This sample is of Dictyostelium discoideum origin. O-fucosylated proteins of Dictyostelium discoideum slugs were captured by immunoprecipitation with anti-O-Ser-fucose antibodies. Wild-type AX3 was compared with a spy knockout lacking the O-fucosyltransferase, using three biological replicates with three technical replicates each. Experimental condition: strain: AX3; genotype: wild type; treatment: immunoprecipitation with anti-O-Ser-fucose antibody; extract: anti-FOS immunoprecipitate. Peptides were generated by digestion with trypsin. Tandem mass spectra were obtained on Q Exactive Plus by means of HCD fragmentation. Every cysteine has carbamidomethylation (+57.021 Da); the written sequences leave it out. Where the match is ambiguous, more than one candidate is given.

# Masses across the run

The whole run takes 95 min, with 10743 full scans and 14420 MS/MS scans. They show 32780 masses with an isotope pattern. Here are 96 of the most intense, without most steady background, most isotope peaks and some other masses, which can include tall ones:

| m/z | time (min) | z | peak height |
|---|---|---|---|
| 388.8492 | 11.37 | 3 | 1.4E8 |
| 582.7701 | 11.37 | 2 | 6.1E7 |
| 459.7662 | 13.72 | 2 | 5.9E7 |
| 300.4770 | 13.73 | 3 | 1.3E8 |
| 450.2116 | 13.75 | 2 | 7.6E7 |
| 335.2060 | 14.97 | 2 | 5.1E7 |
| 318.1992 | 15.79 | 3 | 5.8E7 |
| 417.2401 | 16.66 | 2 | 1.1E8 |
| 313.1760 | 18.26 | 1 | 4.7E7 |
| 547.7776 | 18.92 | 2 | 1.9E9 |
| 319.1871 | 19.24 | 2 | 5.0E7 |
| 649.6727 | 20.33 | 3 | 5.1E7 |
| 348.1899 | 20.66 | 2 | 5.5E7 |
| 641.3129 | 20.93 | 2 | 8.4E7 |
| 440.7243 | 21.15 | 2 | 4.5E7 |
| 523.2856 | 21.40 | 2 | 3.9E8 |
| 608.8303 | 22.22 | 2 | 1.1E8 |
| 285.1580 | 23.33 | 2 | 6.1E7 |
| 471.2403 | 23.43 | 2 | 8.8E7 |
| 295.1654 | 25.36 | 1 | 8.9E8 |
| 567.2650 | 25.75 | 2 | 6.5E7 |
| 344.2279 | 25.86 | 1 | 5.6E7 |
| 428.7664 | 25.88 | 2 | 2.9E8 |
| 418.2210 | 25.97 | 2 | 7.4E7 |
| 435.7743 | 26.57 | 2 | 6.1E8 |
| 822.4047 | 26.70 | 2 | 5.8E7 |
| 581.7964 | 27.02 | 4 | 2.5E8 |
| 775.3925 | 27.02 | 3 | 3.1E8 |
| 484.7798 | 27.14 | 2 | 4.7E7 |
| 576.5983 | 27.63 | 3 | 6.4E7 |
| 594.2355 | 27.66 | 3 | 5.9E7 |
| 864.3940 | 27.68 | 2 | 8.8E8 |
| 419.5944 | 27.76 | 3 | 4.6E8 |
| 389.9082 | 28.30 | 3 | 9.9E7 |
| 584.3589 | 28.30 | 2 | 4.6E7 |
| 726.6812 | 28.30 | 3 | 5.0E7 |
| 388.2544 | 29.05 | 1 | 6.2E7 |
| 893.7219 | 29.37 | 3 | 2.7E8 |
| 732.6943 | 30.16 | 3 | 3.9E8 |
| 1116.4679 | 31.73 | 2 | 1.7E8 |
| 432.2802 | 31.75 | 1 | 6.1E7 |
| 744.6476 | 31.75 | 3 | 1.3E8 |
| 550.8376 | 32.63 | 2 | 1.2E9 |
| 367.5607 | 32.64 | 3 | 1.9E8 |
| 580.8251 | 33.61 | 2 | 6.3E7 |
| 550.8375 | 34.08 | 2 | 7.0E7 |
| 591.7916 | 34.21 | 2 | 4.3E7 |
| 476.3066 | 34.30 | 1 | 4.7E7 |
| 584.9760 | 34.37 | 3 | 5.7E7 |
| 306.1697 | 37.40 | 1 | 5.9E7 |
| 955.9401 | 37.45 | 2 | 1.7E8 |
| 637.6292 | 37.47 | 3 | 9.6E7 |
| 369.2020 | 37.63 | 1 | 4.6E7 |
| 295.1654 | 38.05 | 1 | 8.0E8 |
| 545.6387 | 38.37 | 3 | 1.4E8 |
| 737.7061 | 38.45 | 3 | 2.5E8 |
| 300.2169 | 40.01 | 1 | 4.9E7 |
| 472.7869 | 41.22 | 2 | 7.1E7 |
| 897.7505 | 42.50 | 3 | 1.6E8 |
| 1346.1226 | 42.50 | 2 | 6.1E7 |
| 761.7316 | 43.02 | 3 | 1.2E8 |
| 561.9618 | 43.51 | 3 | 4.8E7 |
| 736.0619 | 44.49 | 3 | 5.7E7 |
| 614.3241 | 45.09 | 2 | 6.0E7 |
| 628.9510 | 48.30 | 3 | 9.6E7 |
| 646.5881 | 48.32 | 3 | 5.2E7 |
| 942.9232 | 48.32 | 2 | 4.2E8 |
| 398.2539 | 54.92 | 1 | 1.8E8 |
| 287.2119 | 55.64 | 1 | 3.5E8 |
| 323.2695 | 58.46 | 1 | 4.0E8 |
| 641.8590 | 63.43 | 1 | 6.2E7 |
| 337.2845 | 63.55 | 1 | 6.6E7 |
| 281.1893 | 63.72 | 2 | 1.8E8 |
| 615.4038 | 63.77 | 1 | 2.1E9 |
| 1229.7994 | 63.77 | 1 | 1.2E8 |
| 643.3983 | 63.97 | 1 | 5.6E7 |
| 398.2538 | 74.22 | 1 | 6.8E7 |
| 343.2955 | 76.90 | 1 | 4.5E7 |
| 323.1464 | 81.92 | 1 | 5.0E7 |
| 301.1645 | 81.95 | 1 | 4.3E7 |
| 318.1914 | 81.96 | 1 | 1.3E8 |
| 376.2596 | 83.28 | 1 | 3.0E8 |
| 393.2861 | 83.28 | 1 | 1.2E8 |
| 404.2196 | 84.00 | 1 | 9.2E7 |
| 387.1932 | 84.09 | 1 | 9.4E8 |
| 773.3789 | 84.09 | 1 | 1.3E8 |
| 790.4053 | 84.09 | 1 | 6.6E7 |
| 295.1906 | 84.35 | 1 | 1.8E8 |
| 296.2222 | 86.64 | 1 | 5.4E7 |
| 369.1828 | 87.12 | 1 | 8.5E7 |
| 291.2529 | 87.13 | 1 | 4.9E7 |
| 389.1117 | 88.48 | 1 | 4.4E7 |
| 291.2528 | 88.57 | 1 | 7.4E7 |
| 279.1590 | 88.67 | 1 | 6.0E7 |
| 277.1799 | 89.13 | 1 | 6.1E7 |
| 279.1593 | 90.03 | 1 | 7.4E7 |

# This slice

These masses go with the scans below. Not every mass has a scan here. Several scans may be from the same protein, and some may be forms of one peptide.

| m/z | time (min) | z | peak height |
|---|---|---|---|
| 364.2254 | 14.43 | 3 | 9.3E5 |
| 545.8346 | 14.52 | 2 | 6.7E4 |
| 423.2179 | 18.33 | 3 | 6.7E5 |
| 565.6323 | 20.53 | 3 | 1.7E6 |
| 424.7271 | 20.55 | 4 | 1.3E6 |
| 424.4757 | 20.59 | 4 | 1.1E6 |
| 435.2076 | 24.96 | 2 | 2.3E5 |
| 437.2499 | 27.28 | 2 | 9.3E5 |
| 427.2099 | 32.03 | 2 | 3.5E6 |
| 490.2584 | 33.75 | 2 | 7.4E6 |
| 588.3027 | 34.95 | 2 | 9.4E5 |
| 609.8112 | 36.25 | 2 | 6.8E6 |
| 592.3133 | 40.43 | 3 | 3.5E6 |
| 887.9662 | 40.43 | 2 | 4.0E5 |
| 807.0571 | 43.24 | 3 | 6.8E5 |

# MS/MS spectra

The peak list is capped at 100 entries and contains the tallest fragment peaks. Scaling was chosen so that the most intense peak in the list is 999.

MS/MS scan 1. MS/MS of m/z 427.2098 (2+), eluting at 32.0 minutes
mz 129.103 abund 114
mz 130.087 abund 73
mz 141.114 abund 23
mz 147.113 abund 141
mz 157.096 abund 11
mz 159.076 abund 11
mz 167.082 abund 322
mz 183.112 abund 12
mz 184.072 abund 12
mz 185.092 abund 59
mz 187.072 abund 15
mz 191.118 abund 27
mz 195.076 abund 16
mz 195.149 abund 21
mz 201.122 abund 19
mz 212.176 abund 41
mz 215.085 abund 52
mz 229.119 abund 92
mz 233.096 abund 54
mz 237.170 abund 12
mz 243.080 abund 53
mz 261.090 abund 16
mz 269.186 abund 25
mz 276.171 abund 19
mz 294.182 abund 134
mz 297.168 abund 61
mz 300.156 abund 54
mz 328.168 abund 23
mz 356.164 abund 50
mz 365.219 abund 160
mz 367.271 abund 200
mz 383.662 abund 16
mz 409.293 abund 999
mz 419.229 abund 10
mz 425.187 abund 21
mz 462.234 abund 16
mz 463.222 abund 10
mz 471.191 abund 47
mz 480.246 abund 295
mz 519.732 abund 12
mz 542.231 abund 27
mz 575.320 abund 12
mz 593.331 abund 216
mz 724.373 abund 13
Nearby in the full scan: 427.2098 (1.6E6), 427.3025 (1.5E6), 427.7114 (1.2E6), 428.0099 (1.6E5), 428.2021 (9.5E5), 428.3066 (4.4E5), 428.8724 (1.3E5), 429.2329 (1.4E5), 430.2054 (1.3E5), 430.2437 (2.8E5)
Proposed peptide: EMLDAFK (confidence 99%)
Matched peaks: y_1-H2O = 129.103, y_1-NH3 = 130.087, y_1 = 147.113, a_2 = 233.096, b_2-H2O = 243.080, b_2 = 261.090, y_2-H2O = 276.171, y_2 = 294.182, y_5(2+) = 297.168, internal LDA = 300.156, b_3-H2O = 356.164, y_3 = 365.219, y_4-H2O = 462.234, y_4-NH3 = 463.222, b_4-H2O = 471.191, y_4 = 480.246, b_5-H2O = 542.231, y_5-H2O = 575.320, y_5 = 593.331, y_6 = 724.373

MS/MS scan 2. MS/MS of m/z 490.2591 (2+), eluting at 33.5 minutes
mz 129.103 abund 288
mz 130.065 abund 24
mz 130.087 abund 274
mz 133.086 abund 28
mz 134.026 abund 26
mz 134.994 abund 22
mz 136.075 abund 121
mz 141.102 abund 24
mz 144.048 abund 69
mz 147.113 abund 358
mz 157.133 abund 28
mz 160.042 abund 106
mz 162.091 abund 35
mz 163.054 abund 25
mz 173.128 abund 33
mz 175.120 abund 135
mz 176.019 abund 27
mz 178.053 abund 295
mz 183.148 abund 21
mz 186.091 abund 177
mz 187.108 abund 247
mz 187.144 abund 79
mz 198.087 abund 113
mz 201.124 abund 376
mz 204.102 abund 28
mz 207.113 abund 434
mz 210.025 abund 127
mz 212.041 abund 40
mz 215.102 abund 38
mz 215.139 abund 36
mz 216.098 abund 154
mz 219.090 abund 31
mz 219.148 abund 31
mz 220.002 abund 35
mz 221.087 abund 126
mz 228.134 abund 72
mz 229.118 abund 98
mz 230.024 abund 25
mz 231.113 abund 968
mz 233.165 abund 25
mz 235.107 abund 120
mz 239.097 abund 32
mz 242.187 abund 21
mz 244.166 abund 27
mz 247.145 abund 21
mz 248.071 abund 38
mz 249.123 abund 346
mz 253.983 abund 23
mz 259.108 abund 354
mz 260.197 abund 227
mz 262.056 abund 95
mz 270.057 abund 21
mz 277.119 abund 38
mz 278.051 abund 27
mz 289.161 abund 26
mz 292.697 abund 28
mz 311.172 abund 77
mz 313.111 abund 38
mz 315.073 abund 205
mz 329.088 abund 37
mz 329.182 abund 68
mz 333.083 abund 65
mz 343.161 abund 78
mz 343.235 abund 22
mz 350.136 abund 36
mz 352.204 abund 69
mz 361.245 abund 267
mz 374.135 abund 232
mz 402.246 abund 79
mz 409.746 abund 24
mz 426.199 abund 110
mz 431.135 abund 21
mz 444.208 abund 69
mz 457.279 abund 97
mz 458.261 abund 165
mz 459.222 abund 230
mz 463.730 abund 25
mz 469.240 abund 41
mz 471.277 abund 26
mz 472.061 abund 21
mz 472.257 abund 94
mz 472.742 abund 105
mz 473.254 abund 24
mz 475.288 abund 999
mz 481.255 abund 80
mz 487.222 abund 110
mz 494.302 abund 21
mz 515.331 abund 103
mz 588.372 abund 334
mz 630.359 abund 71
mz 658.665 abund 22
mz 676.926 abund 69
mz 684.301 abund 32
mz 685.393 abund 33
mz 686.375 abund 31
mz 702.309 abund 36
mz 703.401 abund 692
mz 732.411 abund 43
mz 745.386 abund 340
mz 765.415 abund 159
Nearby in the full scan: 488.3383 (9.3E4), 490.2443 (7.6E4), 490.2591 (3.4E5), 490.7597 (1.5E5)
Proposed peptide: EFDINTLK (confidence 99%)
Matched peaks: y_1-H2O = 129.103, y_1-NH3 = 130.087, y_1 = 147.113, y_2-H2O = 242.187, a_2 = 249.123, b_2-H2O = 259.108, y_2 = 260.197, b_2 = 277.119, internal INT-H2O = 311.172, internal INT = 329.182, internal DIN = 343.161, y_3-H2O = 343.235, y_6(2+) = 352.204, y_3 = 361.245, b_3-H2O = 374.135, internal DINT = 444.208, y_4-H2O = 457.279, y_4-NH3 = 458.261, y_4 = 475.288, parent-H2O(2+) = 481.255, b_4-H2O = 487.222, y_5 = 588.372, y_6-H2O = 685.393, y_6-NH3 = 686.375, b_6-H2O = 702.309, y_6 = 703.401
Probable second peptide in the scan: SFDDLINR [z=2] - y_1 = 175.120, b_2 = 235.107, y_2 = 289.161, b_3 = 350.136, y_3 = 402.246, y_4 = 515.331, y_5 = 630.359, y_6 = 745.386

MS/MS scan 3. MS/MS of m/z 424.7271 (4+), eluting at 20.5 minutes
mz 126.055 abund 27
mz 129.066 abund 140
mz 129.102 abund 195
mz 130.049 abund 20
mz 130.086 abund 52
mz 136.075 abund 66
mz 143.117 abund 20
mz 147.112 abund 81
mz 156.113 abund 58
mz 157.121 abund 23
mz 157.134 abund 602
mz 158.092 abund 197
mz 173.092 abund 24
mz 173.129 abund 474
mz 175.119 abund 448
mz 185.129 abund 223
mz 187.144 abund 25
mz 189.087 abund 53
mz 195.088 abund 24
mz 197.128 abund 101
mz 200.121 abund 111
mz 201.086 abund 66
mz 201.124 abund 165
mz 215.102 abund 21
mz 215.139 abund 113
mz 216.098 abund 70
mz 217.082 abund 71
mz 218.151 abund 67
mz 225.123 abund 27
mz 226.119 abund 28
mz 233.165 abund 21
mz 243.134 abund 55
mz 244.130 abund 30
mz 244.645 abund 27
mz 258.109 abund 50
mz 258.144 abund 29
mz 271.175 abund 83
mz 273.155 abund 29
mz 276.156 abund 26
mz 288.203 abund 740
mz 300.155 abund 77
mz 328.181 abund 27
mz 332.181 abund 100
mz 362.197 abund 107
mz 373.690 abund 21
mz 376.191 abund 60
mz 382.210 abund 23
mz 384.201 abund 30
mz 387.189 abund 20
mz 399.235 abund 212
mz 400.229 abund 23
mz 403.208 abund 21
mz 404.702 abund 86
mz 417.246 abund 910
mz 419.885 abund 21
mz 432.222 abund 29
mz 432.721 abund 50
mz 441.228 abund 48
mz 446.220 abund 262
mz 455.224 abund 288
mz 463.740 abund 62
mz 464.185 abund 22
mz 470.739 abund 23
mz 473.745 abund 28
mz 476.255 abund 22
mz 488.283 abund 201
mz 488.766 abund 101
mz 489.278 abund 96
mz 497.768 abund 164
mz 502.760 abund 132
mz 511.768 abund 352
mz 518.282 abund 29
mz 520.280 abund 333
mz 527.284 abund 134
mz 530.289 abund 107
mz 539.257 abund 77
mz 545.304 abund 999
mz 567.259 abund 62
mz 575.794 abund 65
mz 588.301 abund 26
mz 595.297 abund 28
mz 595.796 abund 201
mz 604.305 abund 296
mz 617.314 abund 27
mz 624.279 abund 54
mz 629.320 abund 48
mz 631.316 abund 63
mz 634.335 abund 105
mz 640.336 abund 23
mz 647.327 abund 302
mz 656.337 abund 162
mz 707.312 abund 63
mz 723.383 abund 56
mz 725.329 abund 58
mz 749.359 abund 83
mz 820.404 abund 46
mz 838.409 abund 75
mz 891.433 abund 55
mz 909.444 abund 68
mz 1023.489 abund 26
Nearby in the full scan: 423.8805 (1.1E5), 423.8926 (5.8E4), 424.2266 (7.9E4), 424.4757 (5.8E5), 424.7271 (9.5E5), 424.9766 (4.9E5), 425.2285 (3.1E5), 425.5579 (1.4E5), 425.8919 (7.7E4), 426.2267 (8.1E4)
Proposed peptide: ALDKEGHGTIQGAELR at M+1 (confidence 99%)
Matched peaks: internal GA = 129.066, a_2 = 157.134, y_1-NH3 = 158.092, internal AE-CO = 173.092, y_1 = 175.119, b_2 = 185.129, internal TI-CO = 187.144, internal GH = 195.088, internal TI-H2O = 197.128, y_3-H2O(2+) = 200.121, internal AE = 201.086, internal TI = 215.139, internal EL-H2O = 225.123, internal EL = 243.134, internal DK = 244.130, y_4(2+) = 244.645, internal GAE = 258.109, internal KE = 258.144, y_2-NH3 = 271.175, y_5(2+) = 273.155, y_2 = 288.203, b_3 = 300.155, y_6-H2O(2+) = 328.181, b_7(2+) = 376.191, b_11(3+) = 384.201, y_3-H2O = 399.235, b_12(3+) = 403.208, b_8(2+) = 404.702, y_3 = 417.246, b_9-H2O(2+) = 446.220, b_9(2+) = 455.224, y_4 = 488.283, b_10-H2O(2+) = 502.760, b_10(2+) = 511.768, y_5 = 545.304, b_11(2+) = 575.794, b_12-H2O(2+) = 595.297, b_12-NH3(2+) = 595.796, b_12(2+) = 604.305, b_13-NH3(2+) = 631.316, y_6-NH3 = 656.337, b_9-H2O = 891.433, b_9 = 909.444

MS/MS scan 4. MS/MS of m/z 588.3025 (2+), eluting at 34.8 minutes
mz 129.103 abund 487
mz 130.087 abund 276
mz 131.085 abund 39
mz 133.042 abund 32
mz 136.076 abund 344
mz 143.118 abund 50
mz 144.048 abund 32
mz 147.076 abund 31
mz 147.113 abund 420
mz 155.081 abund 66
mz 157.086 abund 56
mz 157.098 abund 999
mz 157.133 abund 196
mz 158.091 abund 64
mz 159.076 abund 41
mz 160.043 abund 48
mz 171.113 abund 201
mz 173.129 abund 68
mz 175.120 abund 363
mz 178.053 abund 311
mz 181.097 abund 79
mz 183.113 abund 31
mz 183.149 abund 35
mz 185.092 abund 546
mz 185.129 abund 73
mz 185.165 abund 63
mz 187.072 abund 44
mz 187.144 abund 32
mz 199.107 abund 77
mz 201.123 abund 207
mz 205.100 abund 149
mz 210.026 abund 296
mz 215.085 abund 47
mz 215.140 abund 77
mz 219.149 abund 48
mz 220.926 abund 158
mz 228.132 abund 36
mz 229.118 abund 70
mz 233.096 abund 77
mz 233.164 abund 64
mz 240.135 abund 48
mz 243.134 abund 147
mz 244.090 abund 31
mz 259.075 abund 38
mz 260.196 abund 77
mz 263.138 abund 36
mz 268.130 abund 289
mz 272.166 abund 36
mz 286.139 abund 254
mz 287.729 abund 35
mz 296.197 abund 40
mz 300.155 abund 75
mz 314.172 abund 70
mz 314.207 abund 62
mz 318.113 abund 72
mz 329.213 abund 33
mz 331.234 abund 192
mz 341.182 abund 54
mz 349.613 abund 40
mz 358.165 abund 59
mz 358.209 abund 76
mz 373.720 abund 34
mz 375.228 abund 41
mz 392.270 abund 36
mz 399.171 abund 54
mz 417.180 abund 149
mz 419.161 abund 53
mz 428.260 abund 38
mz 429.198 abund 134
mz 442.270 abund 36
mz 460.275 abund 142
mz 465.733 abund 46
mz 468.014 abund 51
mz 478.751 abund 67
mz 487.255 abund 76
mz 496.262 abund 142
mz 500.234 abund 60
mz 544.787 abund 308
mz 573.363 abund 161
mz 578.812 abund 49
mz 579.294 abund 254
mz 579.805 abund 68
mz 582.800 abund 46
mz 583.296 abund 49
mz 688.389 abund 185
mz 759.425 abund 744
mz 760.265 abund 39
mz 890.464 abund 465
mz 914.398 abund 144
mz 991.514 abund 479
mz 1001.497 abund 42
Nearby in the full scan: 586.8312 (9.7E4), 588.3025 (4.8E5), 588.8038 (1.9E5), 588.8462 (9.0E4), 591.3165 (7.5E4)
Proposed peptide: SPTMADIEALK (confidence 99%)
Matched peaks: y_1-H2O = 129.103, y_1-NH3 = 130.087, y_1 = 147.113, a_2 = 157.098, internal AL-CO = 157.133, internal AD-CO = 159.076, internal PT-CO = 171.113, internal PT-H2O = 181.097, b_2 = 185.092, internal AL = 185.129, internal AD = 187.072, internal PT = 199.107, internal DI-CO = 201.123, internal TM-CO = 205.100, internal TM-H2O = 215.085, internal IE-CO = 215.140, internal DI = 229.118, internal TM = 233.096, internal IE = 243.134, y_2 = 260.196, b_3-H2O = 268.130, b_3 = 286.139, internal ADI = 300.155, internal IEA = 314.172, y_3-NH3 = 314.207, internal MAD = 318.113, y_3 = 331.234, b_4-H2O = 399.171, b_4 = 417.180, internal TMAD = 419.161, internal ADIE = 429.198, y_4-H2O = 442.270, y_4 = 460.275, y_9-H2O(2+) = 487.255, y_9(2+) = 496.262, y_10(2+) = 544.787, y_5 = 573.363, parent-H2O(2+) = 579.294, y_6 = 688.389, y_7 = 759.425, y_8 = 890.464, y_9 = 991.514

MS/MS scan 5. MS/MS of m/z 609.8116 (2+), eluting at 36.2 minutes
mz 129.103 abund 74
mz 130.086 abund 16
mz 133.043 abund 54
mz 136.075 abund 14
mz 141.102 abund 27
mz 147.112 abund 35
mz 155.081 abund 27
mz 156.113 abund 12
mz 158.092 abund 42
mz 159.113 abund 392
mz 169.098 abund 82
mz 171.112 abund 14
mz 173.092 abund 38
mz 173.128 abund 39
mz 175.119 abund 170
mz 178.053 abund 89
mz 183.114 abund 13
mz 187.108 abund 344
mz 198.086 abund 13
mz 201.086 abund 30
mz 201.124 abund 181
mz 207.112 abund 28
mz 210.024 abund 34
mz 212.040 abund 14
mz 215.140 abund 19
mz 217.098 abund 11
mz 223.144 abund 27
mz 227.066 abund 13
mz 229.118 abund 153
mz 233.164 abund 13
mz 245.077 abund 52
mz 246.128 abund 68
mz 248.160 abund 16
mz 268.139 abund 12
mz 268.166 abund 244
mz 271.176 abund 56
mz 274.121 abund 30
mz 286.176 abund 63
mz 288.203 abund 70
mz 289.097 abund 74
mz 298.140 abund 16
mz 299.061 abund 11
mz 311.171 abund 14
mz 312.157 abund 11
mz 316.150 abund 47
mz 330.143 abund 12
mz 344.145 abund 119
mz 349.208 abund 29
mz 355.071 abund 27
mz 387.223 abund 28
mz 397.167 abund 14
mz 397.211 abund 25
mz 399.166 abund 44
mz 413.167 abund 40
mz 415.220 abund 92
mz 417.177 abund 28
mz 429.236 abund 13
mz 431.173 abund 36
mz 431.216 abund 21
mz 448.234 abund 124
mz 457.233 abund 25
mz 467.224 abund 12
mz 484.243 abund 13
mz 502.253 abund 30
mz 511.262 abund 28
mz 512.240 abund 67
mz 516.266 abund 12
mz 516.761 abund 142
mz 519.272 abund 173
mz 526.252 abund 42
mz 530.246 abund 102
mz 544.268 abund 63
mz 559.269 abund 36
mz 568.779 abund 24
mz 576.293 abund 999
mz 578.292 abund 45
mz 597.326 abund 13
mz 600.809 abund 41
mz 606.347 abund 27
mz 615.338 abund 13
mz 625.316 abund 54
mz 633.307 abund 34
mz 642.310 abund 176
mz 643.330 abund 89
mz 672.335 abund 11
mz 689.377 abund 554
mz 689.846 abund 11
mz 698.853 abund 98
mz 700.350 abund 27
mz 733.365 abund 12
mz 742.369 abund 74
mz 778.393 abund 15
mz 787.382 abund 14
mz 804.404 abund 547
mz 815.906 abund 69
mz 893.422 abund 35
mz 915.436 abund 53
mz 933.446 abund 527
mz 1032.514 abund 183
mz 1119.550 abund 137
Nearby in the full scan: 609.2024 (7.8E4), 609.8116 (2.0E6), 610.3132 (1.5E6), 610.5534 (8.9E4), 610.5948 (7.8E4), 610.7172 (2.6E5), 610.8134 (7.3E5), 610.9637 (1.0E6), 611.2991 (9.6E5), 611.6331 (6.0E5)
Proposed peptide: VSVEDIGACLR (confidence 99%)
Matched peaks: Imm-C(cam) = 133.043, y_1-NH3 = 158.092, a_2 = 159.113, b_2-H2O = 169.098, internal IG = 171.112, y_1 = 175.119, b_2 = 187.108, internal VE-CO = 201.124, internal ED-H2O = 227.066, internal VE = 229.118, internal ED = 245.077, internal CL-CO = 246.128, b_3-H2O = 268.166, y_2-NH3 = 271.176, internal CL = 274.121, b_3 = 286.176, y_2 = 288.203, internal GAC = 289.097, internal SVE-H2O = 298.140, internal SVE = 316.150, internal VED = 344.145, a_4 = 387.223, b_4-H2O = 397.211, b_4 = 415.220, y_3 = 448.234, internal VEDI = 457.233, y_8(2+) = 467.224, a_5 = 502.253, b_5-H2O = 512.240, y_9(2+) = 516.761, y_4 = 519.272, b_5 = 530.246, y_5-NH3 = 559.269, y_5 = 576.293, parent-H2O(2+) = 600.809, a_6 = 615.338, b_6-H2O = 625.316, b_6 = 643.330, y_6 = 689.377, b_7 = 700.350, y_7-NH3 = 787.382, y_7 = 804.404, y_8-H2O = 915.436, y_8 = 933.446, y_9 = 1032.514, y_10 = 1119.550

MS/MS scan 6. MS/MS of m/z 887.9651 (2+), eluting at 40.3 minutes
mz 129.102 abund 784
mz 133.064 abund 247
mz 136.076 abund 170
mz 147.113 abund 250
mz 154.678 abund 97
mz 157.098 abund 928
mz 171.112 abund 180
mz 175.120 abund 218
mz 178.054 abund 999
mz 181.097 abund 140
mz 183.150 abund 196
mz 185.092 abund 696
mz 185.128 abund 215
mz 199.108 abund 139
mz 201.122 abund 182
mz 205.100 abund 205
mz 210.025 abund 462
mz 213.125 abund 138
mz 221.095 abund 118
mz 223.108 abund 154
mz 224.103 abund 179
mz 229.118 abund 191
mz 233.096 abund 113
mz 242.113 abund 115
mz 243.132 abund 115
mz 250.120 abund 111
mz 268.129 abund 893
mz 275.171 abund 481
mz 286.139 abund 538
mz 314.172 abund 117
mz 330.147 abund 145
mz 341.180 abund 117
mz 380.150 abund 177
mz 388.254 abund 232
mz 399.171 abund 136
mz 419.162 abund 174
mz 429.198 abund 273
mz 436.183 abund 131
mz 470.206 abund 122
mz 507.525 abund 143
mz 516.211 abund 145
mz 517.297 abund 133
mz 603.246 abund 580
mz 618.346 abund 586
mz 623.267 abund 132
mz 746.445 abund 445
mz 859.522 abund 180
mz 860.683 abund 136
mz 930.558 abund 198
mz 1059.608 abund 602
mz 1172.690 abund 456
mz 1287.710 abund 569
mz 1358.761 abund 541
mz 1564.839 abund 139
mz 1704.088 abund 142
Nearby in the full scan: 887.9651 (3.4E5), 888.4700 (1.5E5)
Compared with scan 4, this peptide measures about 599.33 Da heavier. Shared peaks include that scan's b_2, b_3 and y_1. Shifted by that mass: scan 4's y_2 to 859.522 (y_8 here), y_3 to 930.558 (y_9 here), y_4 to 1059.608 (y_10 here), y_5 to 1172.690 (y_11 here), y_6 to 1287.710 (y_12 here).
Proposed peptide: SPTMADIEALKTEIGAK (confidence 99%)
Matched peaks: y_1-H2O = 129.102, y_1 = 147.113, a_2 = 157.098, internal IG = 171.112, internal PT-H2O = 181.097, b_2 = 185.092, internal AL = 185.128, internal PT = 199.108, y_2-NH3 = 201.122, internal TM-CO = 205.100, internal DI = 229.118, internal TM = 233.096, internal IE = 243.132, b_3-H2O = 268.129, y_3 = 275.171, b_3 = 286.139, internal IEA = 314.172, internal PTM = 330.147, y_4 = 388.254, b_4-H2O = 399.171, internal TMAD = 419.162, internal ADIE = 429.198, b_5-H2O = 470.206, internal PTMAD = 516.211, y_5 = 517.297, b_6 = 603.246, y_6 = 618.346, y_7 = 746.445, y_8 = 859.522, y_9 = 930.558, y_10 = 1059.608, y_11 = 1172.690, y_12 = 1287.710, y_13 = 1358.761

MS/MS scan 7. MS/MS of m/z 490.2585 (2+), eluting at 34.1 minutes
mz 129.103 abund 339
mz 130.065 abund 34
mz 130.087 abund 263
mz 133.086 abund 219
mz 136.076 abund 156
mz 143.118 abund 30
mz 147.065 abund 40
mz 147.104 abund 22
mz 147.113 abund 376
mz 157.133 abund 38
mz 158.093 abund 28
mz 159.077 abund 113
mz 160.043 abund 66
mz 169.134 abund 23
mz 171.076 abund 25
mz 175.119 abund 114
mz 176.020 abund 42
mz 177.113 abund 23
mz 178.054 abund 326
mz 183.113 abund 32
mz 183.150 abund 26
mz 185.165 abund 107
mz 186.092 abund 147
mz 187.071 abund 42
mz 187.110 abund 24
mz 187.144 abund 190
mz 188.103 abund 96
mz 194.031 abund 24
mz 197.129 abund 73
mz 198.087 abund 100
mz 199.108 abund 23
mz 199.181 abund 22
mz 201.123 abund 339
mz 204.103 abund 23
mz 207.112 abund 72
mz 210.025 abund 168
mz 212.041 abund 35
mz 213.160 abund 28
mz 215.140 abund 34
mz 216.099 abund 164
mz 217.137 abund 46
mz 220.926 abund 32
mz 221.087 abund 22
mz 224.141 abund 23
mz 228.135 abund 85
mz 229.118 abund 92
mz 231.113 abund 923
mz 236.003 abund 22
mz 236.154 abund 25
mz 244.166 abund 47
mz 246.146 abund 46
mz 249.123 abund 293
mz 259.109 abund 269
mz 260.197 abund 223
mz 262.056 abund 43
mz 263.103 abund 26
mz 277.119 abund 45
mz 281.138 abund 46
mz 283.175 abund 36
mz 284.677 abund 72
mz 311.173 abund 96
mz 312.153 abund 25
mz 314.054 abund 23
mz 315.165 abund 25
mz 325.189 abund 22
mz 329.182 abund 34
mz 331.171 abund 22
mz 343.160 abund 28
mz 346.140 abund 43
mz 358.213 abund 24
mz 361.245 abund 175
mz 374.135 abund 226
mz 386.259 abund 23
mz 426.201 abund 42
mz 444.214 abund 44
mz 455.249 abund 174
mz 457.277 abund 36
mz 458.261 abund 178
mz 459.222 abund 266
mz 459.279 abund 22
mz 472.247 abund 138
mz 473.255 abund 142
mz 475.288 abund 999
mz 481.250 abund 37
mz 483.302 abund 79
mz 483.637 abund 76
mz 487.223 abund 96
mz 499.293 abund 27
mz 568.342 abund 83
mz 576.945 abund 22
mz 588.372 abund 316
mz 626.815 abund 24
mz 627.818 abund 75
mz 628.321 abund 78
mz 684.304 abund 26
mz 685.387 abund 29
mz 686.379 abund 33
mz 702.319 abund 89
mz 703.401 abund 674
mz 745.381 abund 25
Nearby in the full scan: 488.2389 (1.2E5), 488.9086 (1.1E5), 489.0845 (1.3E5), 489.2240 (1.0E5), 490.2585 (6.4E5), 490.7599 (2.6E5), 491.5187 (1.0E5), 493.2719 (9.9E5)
The same precursor as scan 2. The peaks in common include scan 2's b_2, y_1, y_2, y_3, y_4, y_5 and y_6.
Proposed peptide: EFDINTLK (confidence 99%)
Matched peaks: y_1-H2O = 129.103, y_1-NH3 = 130.087, y_1 = 147.113, a_2 = 249.123, b_2-H2O = 259.109, y_2 = 260.197, b_2 = 277.119, internal INT-H2O = 311.173, internal INT = 329.182, internal DIN = 343.160, y_3 = 361.245, b_3-H2O = 374.135, y_4-H2O = 457.277, y_4-NH3 = 458.261, y_4 = 475.288, parent-H2O(2+) = 481.250, b_4-H2O = 487.223, y_5 = 588.372, y_6-H2O = 685.387, y_6-NH3 = 686.379, y_6 = 703.401

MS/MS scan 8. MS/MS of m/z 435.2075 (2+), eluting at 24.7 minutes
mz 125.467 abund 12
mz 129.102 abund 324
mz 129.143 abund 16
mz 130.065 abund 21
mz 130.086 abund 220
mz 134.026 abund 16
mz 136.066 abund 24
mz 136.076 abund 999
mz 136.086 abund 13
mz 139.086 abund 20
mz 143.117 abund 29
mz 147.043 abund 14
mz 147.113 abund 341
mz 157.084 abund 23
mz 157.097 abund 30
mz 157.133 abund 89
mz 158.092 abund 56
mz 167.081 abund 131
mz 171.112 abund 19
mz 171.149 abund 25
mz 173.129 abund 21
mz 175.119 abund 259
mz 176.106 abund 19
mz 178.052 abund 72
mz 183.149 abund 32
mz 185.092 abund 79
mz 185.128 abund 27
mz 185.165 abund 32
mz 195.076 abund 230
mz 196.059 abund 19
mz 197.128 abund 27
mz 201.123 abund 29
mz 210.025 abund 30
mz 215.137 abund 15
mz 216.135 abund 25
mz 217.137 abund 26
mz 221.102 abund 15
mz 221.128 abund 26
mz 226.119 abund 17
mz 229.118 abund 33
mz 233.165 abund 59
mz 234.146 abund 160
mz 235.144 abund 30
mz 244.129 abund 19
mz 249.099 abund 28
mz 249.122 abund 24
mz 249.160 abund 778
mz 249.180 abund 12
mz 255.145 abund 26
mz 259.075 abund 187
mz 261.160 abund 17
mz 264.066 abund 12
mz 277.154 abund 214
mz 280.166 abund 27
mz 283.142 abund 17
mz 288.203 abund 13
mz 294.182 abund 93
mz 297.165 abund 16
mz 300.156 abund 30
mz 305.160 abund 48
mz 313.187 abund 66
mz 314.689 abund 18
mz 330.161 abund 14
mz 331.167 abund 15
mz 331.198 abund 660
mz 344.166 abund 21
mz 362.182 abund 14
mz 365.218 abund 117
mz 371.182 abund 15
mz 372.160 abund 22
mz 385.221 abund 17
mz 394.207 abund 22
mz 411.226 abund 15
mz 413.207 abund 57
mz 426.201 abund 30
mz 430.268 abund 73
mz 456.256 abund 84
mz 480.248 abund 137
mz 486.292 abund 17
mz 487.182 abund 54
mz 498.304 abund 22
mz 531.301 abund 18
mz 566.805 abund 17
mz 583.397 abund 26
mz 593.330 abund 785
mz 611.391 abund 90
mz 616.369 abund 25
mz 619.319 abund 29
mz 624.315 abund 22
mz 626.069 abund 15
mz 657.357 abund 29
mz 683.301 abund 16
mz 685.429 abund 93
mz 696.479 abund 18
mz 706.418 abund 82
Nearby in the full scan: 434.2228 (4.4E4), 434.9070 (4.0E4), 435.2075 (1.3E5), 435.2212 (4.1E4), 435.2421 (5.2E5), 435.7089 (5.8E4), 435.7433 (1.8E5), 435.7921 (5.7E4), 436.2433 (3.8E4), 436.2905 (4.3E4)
Compared with scan 1, the neutral mass is about 16.00 Da heavier. The peaks in common include that scan's y_1, y_2, y_3, y_4, y_5 and y_5(2+).
Proposed peptide: EM(ox)LDAFK (confidence 98%)
Matched peaks: y_1-H2O = 129.102, y_1-NH3 = 130.086, y_1 = 147.113, b_2-H2O = 259.075, y_2-NH3 = 277.154, y_2 = 294.182, y_5(2+) = 297.165, internal LDA = 300.156, y_3 = 365.218, b_3-H2O = 372.160, parent-H2O(2+) = 426.201, y_4 = 480.248, b_4-H2O = 487.182, y_5 = 593.330

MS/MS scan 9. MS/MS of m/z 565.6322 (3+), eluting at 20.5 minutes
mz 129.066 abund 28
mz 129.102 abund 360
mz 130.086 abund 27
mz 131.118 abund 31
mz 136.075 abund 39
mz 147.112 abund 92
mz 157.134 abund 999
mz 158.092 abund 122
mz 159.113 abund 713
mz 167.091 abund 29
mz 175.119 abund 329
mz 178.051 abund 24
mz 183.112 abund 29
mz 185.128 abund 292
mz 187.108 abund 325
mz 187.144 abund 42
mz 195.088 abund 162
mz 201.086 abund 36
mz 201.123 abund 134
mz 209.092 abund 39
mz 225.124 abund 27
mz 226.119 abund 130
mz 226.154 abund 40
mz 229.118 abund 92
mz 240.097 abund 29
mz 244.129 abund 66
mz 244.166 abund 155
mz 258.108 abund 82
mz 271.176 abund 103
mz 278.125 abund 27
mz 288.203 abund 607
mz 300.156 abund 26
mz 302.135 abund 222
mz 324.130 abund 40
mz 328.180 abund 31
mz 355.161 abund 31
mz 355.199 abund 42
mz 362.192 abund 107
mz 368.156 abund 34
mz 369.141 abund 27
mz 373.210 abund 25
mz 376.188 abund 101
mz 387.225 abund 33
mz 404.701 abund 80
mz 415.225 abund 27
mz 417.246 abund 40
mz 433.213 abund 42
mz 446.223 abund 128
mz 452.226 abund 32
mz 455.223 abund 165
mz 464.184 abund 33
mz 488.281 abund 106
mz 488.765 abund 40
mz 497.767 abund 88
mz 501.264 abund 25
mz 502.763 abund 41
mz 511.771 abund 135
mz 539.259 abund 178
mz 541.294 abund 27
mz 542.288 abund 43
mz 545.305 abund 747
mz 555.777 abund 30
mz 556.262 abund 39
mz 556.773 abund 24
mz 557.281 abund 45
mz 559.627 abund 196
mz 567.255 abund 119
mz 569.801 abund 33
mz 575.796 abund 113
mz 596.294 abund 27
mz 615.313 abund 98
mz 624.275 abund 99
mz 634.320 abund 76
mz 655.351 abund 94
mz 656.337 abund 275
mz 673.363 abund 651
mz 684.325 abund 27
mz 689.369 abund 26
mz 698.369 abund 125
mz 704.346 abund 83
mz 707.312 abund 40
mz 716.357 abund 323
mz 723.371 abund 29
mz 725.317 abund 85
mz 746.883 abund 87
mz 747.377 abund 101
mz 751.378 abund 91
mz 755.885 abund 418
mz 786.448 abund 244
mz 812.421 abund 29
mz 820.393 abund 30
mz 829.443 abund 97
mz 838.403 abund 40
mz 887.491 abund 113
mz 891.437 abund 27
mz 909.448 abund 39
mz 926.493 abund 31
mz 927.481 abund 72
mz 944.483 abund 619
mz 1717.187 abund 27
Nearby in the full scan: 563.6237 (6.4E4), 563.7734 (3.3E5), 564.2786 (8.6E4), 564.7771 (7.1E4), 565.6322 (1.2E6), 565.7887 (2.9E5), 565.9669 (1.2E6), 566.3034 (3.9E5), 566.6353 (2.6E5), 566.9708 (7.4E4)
Proposed peptide: ALDKEGHGTIQGAELR (confidence 99%)
Matched peaks: internal GA = 129.066, a_2 = 157.134, y_1-NH3 = 158.092, internal GH-CO = 167.091, y_1 = 175.119, b_2 = 185.128, internal GH = 195.088, internal AE = 201.086, internal LD-CO = 201.123, internal LD = 229.118, internal GAE-H2O = 240.097, internal DK = 244.129, internal GAE = 258.108, y_2-NH3 = 271.176, y_2 = 288.203, b_3 = 300.156, internal EGH = 324.130, y_6-H2O(2+) = 328.180, b_7(2+) = 376.188, b_8(2+) = 404.701, y_3 = 417.246, b_9-H2O(2+) = 446.223, internal KEGH = 452.226, b_9(2+) = 455.223, y_4 = 488.281, b_10-H2O(2+) = 502.763, b_10(2+) = 511.771, y_10(2+) = 541.294, y_5 = 545.305, parent-H2O(3+) = 559.627, y_11(2+) = 569.801, b_11(2+) = 575.796, y_12(2+) = 634.320, y_6-H2O = 655.351, y_6-NH3 = 656.337, y_6 = 673.363, y_13-H2O(2+) = 689.369, y_13(2+) = 698.369, b_14(2+) = 704.346, y_14-H2O(2+) = 746.883, y_14-NH3(2+) = 747.377, b_7 = 751.378, y_14(2+) = 755.885, y_7 = 786.448, y_15(2+) = 812.421, y_8 = 887.491, b_9-H2O = 891.437, b_9 = 909.448, y_9-NH3 = 927.481

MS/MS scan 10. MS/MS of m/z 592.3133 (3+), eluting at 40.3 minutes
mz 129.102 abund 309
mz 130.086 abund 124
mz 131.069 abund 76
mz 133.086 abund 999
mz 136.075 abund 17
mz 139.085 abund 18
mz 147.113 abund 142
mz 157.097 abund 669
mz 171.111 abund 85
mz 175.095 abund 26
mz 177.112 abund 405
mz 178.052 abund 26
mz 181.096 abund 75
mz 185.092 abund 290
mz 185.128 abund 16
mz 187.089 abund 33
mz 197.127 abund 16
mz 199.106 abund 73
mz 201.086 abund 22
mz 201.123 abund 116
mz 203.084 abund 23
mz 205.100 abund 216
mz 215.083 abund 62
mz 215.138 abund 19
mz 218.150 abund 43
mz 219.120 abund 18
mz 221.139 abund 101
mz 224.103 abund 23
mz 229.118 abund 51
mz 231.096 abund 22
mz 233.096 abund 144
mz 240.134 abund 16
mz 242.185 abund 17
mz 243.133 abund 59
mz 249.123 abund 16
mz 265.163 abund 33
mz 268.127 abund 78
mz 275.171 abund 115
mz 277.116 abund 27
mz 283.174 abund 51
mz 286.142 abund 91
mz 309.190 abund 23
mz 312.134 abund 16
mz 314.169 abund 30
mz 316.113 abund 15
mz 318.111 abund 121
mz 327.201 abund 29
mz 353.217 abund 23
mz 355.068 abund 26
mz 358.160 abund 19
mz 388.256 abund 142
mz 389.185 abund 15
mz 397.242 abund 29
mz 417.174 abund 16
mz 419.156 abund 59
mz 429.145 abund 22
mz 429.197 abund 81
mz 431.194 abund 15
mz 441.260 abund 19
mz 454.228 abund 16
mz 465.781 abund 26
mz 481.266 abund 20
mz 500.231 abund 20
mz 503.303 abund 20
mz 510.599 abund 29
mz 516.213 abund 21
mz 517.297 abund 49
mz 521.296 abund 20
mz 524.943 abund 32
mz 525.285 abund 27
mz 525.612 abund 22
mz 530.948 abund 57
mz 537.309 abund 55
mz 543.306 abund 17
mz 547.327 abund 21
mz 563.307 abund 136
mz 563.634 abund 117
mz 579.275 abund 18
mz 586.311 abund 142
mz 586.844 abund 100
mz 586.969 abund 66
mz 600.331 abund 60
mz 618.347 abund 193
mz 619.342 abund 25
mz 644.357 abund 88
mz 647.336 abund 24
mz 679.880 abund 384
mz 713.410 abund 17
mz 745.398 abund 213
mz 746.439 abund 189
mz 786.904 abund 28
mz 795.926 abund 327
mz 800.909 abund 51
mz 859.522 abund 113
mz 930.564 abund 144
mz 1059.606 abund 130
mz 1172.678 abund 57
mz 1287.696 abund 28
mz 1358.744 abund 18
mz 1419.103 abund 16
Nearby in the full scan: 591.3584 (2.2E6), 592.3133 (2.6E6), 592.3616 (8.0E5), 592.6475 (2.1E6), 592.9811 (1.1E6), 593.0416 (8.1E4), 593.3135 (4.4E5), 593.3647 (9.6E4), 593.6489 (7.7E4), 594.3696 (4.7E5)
Same neutral mass as scan 6, at another charge and at about the same time. The peaks in common include that scan's y_6, y_7, y_8, y_9, y_10, y_11, y_12 and y_13.
Proposed peptide: SPTMADIEALKTEIGAK (confidence 99%)
Matched peaks: y_1-H2O = 129.102, y_1-NH3 = 130.086, y_1 = 147.113, a_2 = 157.097, internal IG = 171.111, internal PT-H2O = 181.096, b_2 = 185.092, internal AL = 185.128, internal PT = 199.106, internal EA = 201.086, y_2-NH3 = 201.123, internal MA = 203.084, internal TM-CO = 205.100, internal TM-H2O = 215.083, internal IE-CO = 215.138, y_2 = 218.150, internal DI = 229.118, internal TE = 231.096, internal TM = 233.096, internal LK = 242.185, internal IE = 243.133, b_3-H2O = 268.127, y_3 = 275.171, b_3 = 286.142, internal IEA = 314.169, internal MAD = 318.111, internal DIE = 358.160, y_4 = 388.256, a_4 = 389.185, b_4 = 417.174, internal TMAD = 419.156, internal ADIE = 429.197, internal MADI = 431.194, y_9(2+) = 465.781, internal PTMAD = 516.213, y_5 = 517.297, y_10-H2O(2+) = 521.296, y_15(3+) = 530.948, parent-H2O(3+) = 586.311, y_11(2+) = 586.844, y_6-H2O = 600.331, y_6 = 618.347, y_12(2+) = 644.357, y_13(2+) = 679.880, y_14(2+) = 745.398, y_7 = 746.439, y_15(2+) = 795.926, y_8 = 859.522, y_9 = 930.564, y_10 = 1059.606, y_11 = 1172.678, y_12 = 1287.696, y_13 = 1358.744

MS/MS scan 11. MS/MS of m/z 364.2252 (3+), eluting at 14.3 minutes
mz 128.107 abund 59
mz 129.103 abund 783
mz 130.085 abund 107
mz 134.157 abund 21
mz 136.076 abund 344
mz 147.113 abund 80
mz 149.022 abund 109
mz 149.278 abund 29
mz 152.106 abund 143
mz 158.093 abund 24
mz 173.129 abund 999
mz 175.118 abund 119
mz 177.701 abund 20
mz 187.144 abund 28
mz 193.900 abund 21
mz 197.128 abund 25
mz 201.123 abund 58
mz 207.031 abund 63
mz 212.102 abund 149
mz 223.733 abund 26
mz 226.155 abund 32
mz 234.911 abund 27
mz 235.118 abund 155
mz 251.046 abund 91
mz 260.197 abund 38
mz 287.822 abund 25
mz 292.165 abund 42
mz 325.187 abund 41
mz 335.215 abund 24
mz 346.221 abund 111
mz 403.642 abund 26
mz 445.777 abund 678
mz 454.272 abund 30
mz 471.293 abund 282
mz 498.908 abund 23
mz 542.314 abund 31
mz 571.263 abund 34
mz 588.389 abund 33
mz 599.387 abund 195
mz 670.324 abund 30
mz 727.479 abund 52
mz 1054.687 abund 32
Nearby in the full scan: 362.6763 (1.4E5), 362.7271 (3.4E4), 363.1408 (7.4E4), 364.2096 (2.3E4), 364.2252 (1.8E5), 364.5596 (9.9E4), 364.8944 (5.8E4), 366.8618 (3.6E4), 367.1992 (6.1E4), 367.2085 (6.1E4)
Proposed peptide: SIYKKPNIK (confidence 95%)
Matched peaks: y_1-H2O = 129.103, y_1-NH3 = 130.085, Imm-Y = 136.076, y_1 = 147.113, a_2 = 173.129, b_2 = 201.123, internal PN = 212.102, internal KP = 226.155, y_2 = 260.197, internal YK = 292.165, internal PNI = 325.187, y_8(3+) = 335.215, y_7(2+) = 445.777, y_4 = 471.293, y_5 = 599.387, y_6 = 727.479

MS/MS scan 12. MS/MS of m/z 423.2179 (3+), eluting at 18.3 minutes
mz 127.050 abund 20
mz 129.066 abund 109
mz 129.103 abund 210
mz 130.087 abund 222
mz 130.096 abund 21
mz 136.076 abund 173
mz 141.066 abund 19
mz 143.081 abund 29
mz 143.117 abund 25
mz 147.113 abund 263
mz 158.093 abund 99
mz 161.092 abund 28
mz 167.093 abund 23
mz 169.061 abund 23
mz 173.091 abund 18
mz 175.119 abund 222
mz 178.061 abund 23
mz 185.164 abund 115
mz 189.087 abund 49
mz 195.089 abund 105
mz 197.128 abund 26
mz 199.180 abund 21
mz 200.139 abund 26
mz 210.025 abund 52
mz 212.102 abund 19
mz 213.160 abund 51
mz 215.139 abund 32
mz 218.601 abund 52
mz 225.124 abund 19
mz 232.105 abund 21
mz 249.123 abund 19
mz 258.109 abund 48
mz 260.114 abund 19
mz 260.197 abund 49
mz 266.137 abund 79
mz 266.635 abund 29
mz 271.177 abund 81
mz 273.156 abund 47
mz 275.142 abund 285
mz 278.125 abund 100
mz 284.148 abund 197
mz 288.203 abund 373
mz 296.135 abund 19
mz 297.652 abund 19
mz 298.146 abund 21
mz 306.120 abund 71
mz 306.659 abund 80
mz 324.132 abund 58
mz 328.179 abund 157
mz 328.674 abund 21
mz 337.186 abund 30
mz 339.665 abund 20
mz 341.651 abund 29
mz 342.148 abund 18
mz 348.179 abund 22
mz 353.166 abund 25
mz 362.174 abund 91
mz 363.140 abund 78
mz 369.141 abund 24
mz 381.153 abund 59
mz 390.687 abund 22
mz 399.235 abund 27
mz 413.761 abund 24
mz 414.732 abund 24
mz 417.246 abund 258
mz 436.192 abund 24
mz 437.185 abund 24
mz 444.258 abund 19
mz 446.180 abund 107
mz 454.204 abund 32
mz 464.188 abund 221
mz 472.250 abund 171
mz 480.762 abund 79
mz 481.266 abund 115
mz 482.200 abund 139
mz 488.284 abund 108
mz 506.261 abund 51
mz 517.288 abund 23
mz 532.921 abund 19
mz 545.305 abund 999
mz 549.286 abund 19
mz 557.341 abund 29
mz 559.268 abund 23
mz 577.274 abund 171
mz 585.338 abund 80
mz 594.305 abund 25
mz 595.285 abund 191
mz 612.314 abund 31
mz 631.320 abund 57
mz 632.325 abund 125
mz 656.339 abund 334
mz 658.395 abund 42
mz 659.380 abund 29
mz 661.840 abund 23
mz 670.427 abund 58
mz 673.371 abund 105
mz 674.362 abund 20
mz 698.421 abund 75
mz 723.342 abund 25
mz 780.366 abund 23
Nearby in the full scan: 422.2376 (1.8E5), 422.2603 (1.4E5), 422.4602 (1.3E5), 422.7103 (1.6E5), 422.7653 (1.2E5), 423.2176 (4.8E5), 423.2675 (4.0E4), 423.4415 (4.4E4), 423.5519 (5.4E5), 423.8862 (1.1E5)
Relative to scan 9, the neutral mass is about 427.24 Da lighter. Recurring here: that scan's y_1, y_2, y_3, y_4, y_5 and y_6. Shifted by that mass, divided by the ion's charge: scan 9's b_7 to 324.132 (b_3 here), b_9 to 482.200 (b_5 here), b_10(2+) to 298.146 (b_6(2+) here), b_11(2+) to 362.174 (b_7(2+) here).
Proposed peptide: EGHGTIQGAELR (confidence 99%)
Matched peaks: internal GA = 129.066, y_1-NH3 = 158.093, internal GH-CO = 167.093, b_2-H2O = 169.061, y_1 = 175.119, internal GH = 195.089, internal TI-H2O = 197.128, internal TI = 215.139, internal GAE = 258.109, y_2-NH3 = 271.177, y_5(2+) = 273.156, y_2 = 288.203, a_3 = 296.135, b_6(2+) = 298.146, b_3-H2O = 306.120, b_3 = 324.132, y_6-H2O(2+) = 328.179, y_6-NH3(2+) = 328.674, y_6(2+) = 337.186, b_7-H2O(2+) = 353.166, b_7(2+) = 362.174, b_4-H2O = 363.140, b_4 = 381.153, b_8(2+) = 390.687, y_3-H2O = 399.235, y_3 = 417.246, a_5 = 454.204, b_5-H2O = 464.188, b_5 = 482.200, y_4 = 488.284, y_5 = 545.305, b_6-H2O = 577.274, b_6 = 595.285, y_6-NH3 = 656.339, y_6 = 673.371, b_7 = 723.342, b_8 = 780.366

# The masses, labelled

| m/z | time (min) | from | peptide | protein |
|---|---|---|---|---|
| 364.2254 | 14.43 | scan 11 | SIYKKPNIK | mlcE |
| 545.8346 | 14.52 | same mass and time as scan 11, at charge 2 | SIYKKPNIK | mlcE |
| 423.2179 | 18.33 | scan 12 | EGHGTIQGAELR | mlcE |
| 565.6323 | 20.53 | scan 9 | ALDKEGHGTIQGAELR | mlcE |
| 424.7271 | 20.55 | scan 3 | ALDKEGHGTIQGAELR at M+1 | mlcE |
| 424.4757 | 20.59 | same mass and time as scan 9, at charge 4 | ALDKEGHGTIQGAELR | mlcE |
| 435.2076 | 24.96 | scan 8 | EM(ox)LDAFK | mlcE |
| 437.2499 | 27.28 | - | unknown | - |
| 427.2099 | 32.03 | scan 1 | EMLDAFK | mlcE |
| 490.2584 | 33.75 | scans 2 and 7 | EFDINTLK | mlcE |
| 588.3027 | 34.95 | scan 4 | SPTMADIEALK | mlcE |
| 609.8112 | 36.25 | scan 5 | VSVEDIGACLR | mlcE |
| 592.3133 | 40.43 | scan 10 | SPTMADIEALKTEIGAK | mlcE |
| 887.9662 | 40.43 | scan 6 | SPTMADIEALKTEIGAK | mlcE |
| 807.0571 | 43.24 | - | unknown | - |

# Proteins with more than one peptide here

- Scans 1, 2, 3, 4, 5, 6, 7, 8, 9, 10, 11 and 12: 8 peptides of Myosin, essential light chain (mlcE, P09402). These scans cover residues 23-33, 38-71 and 79-101 of its 150 residues.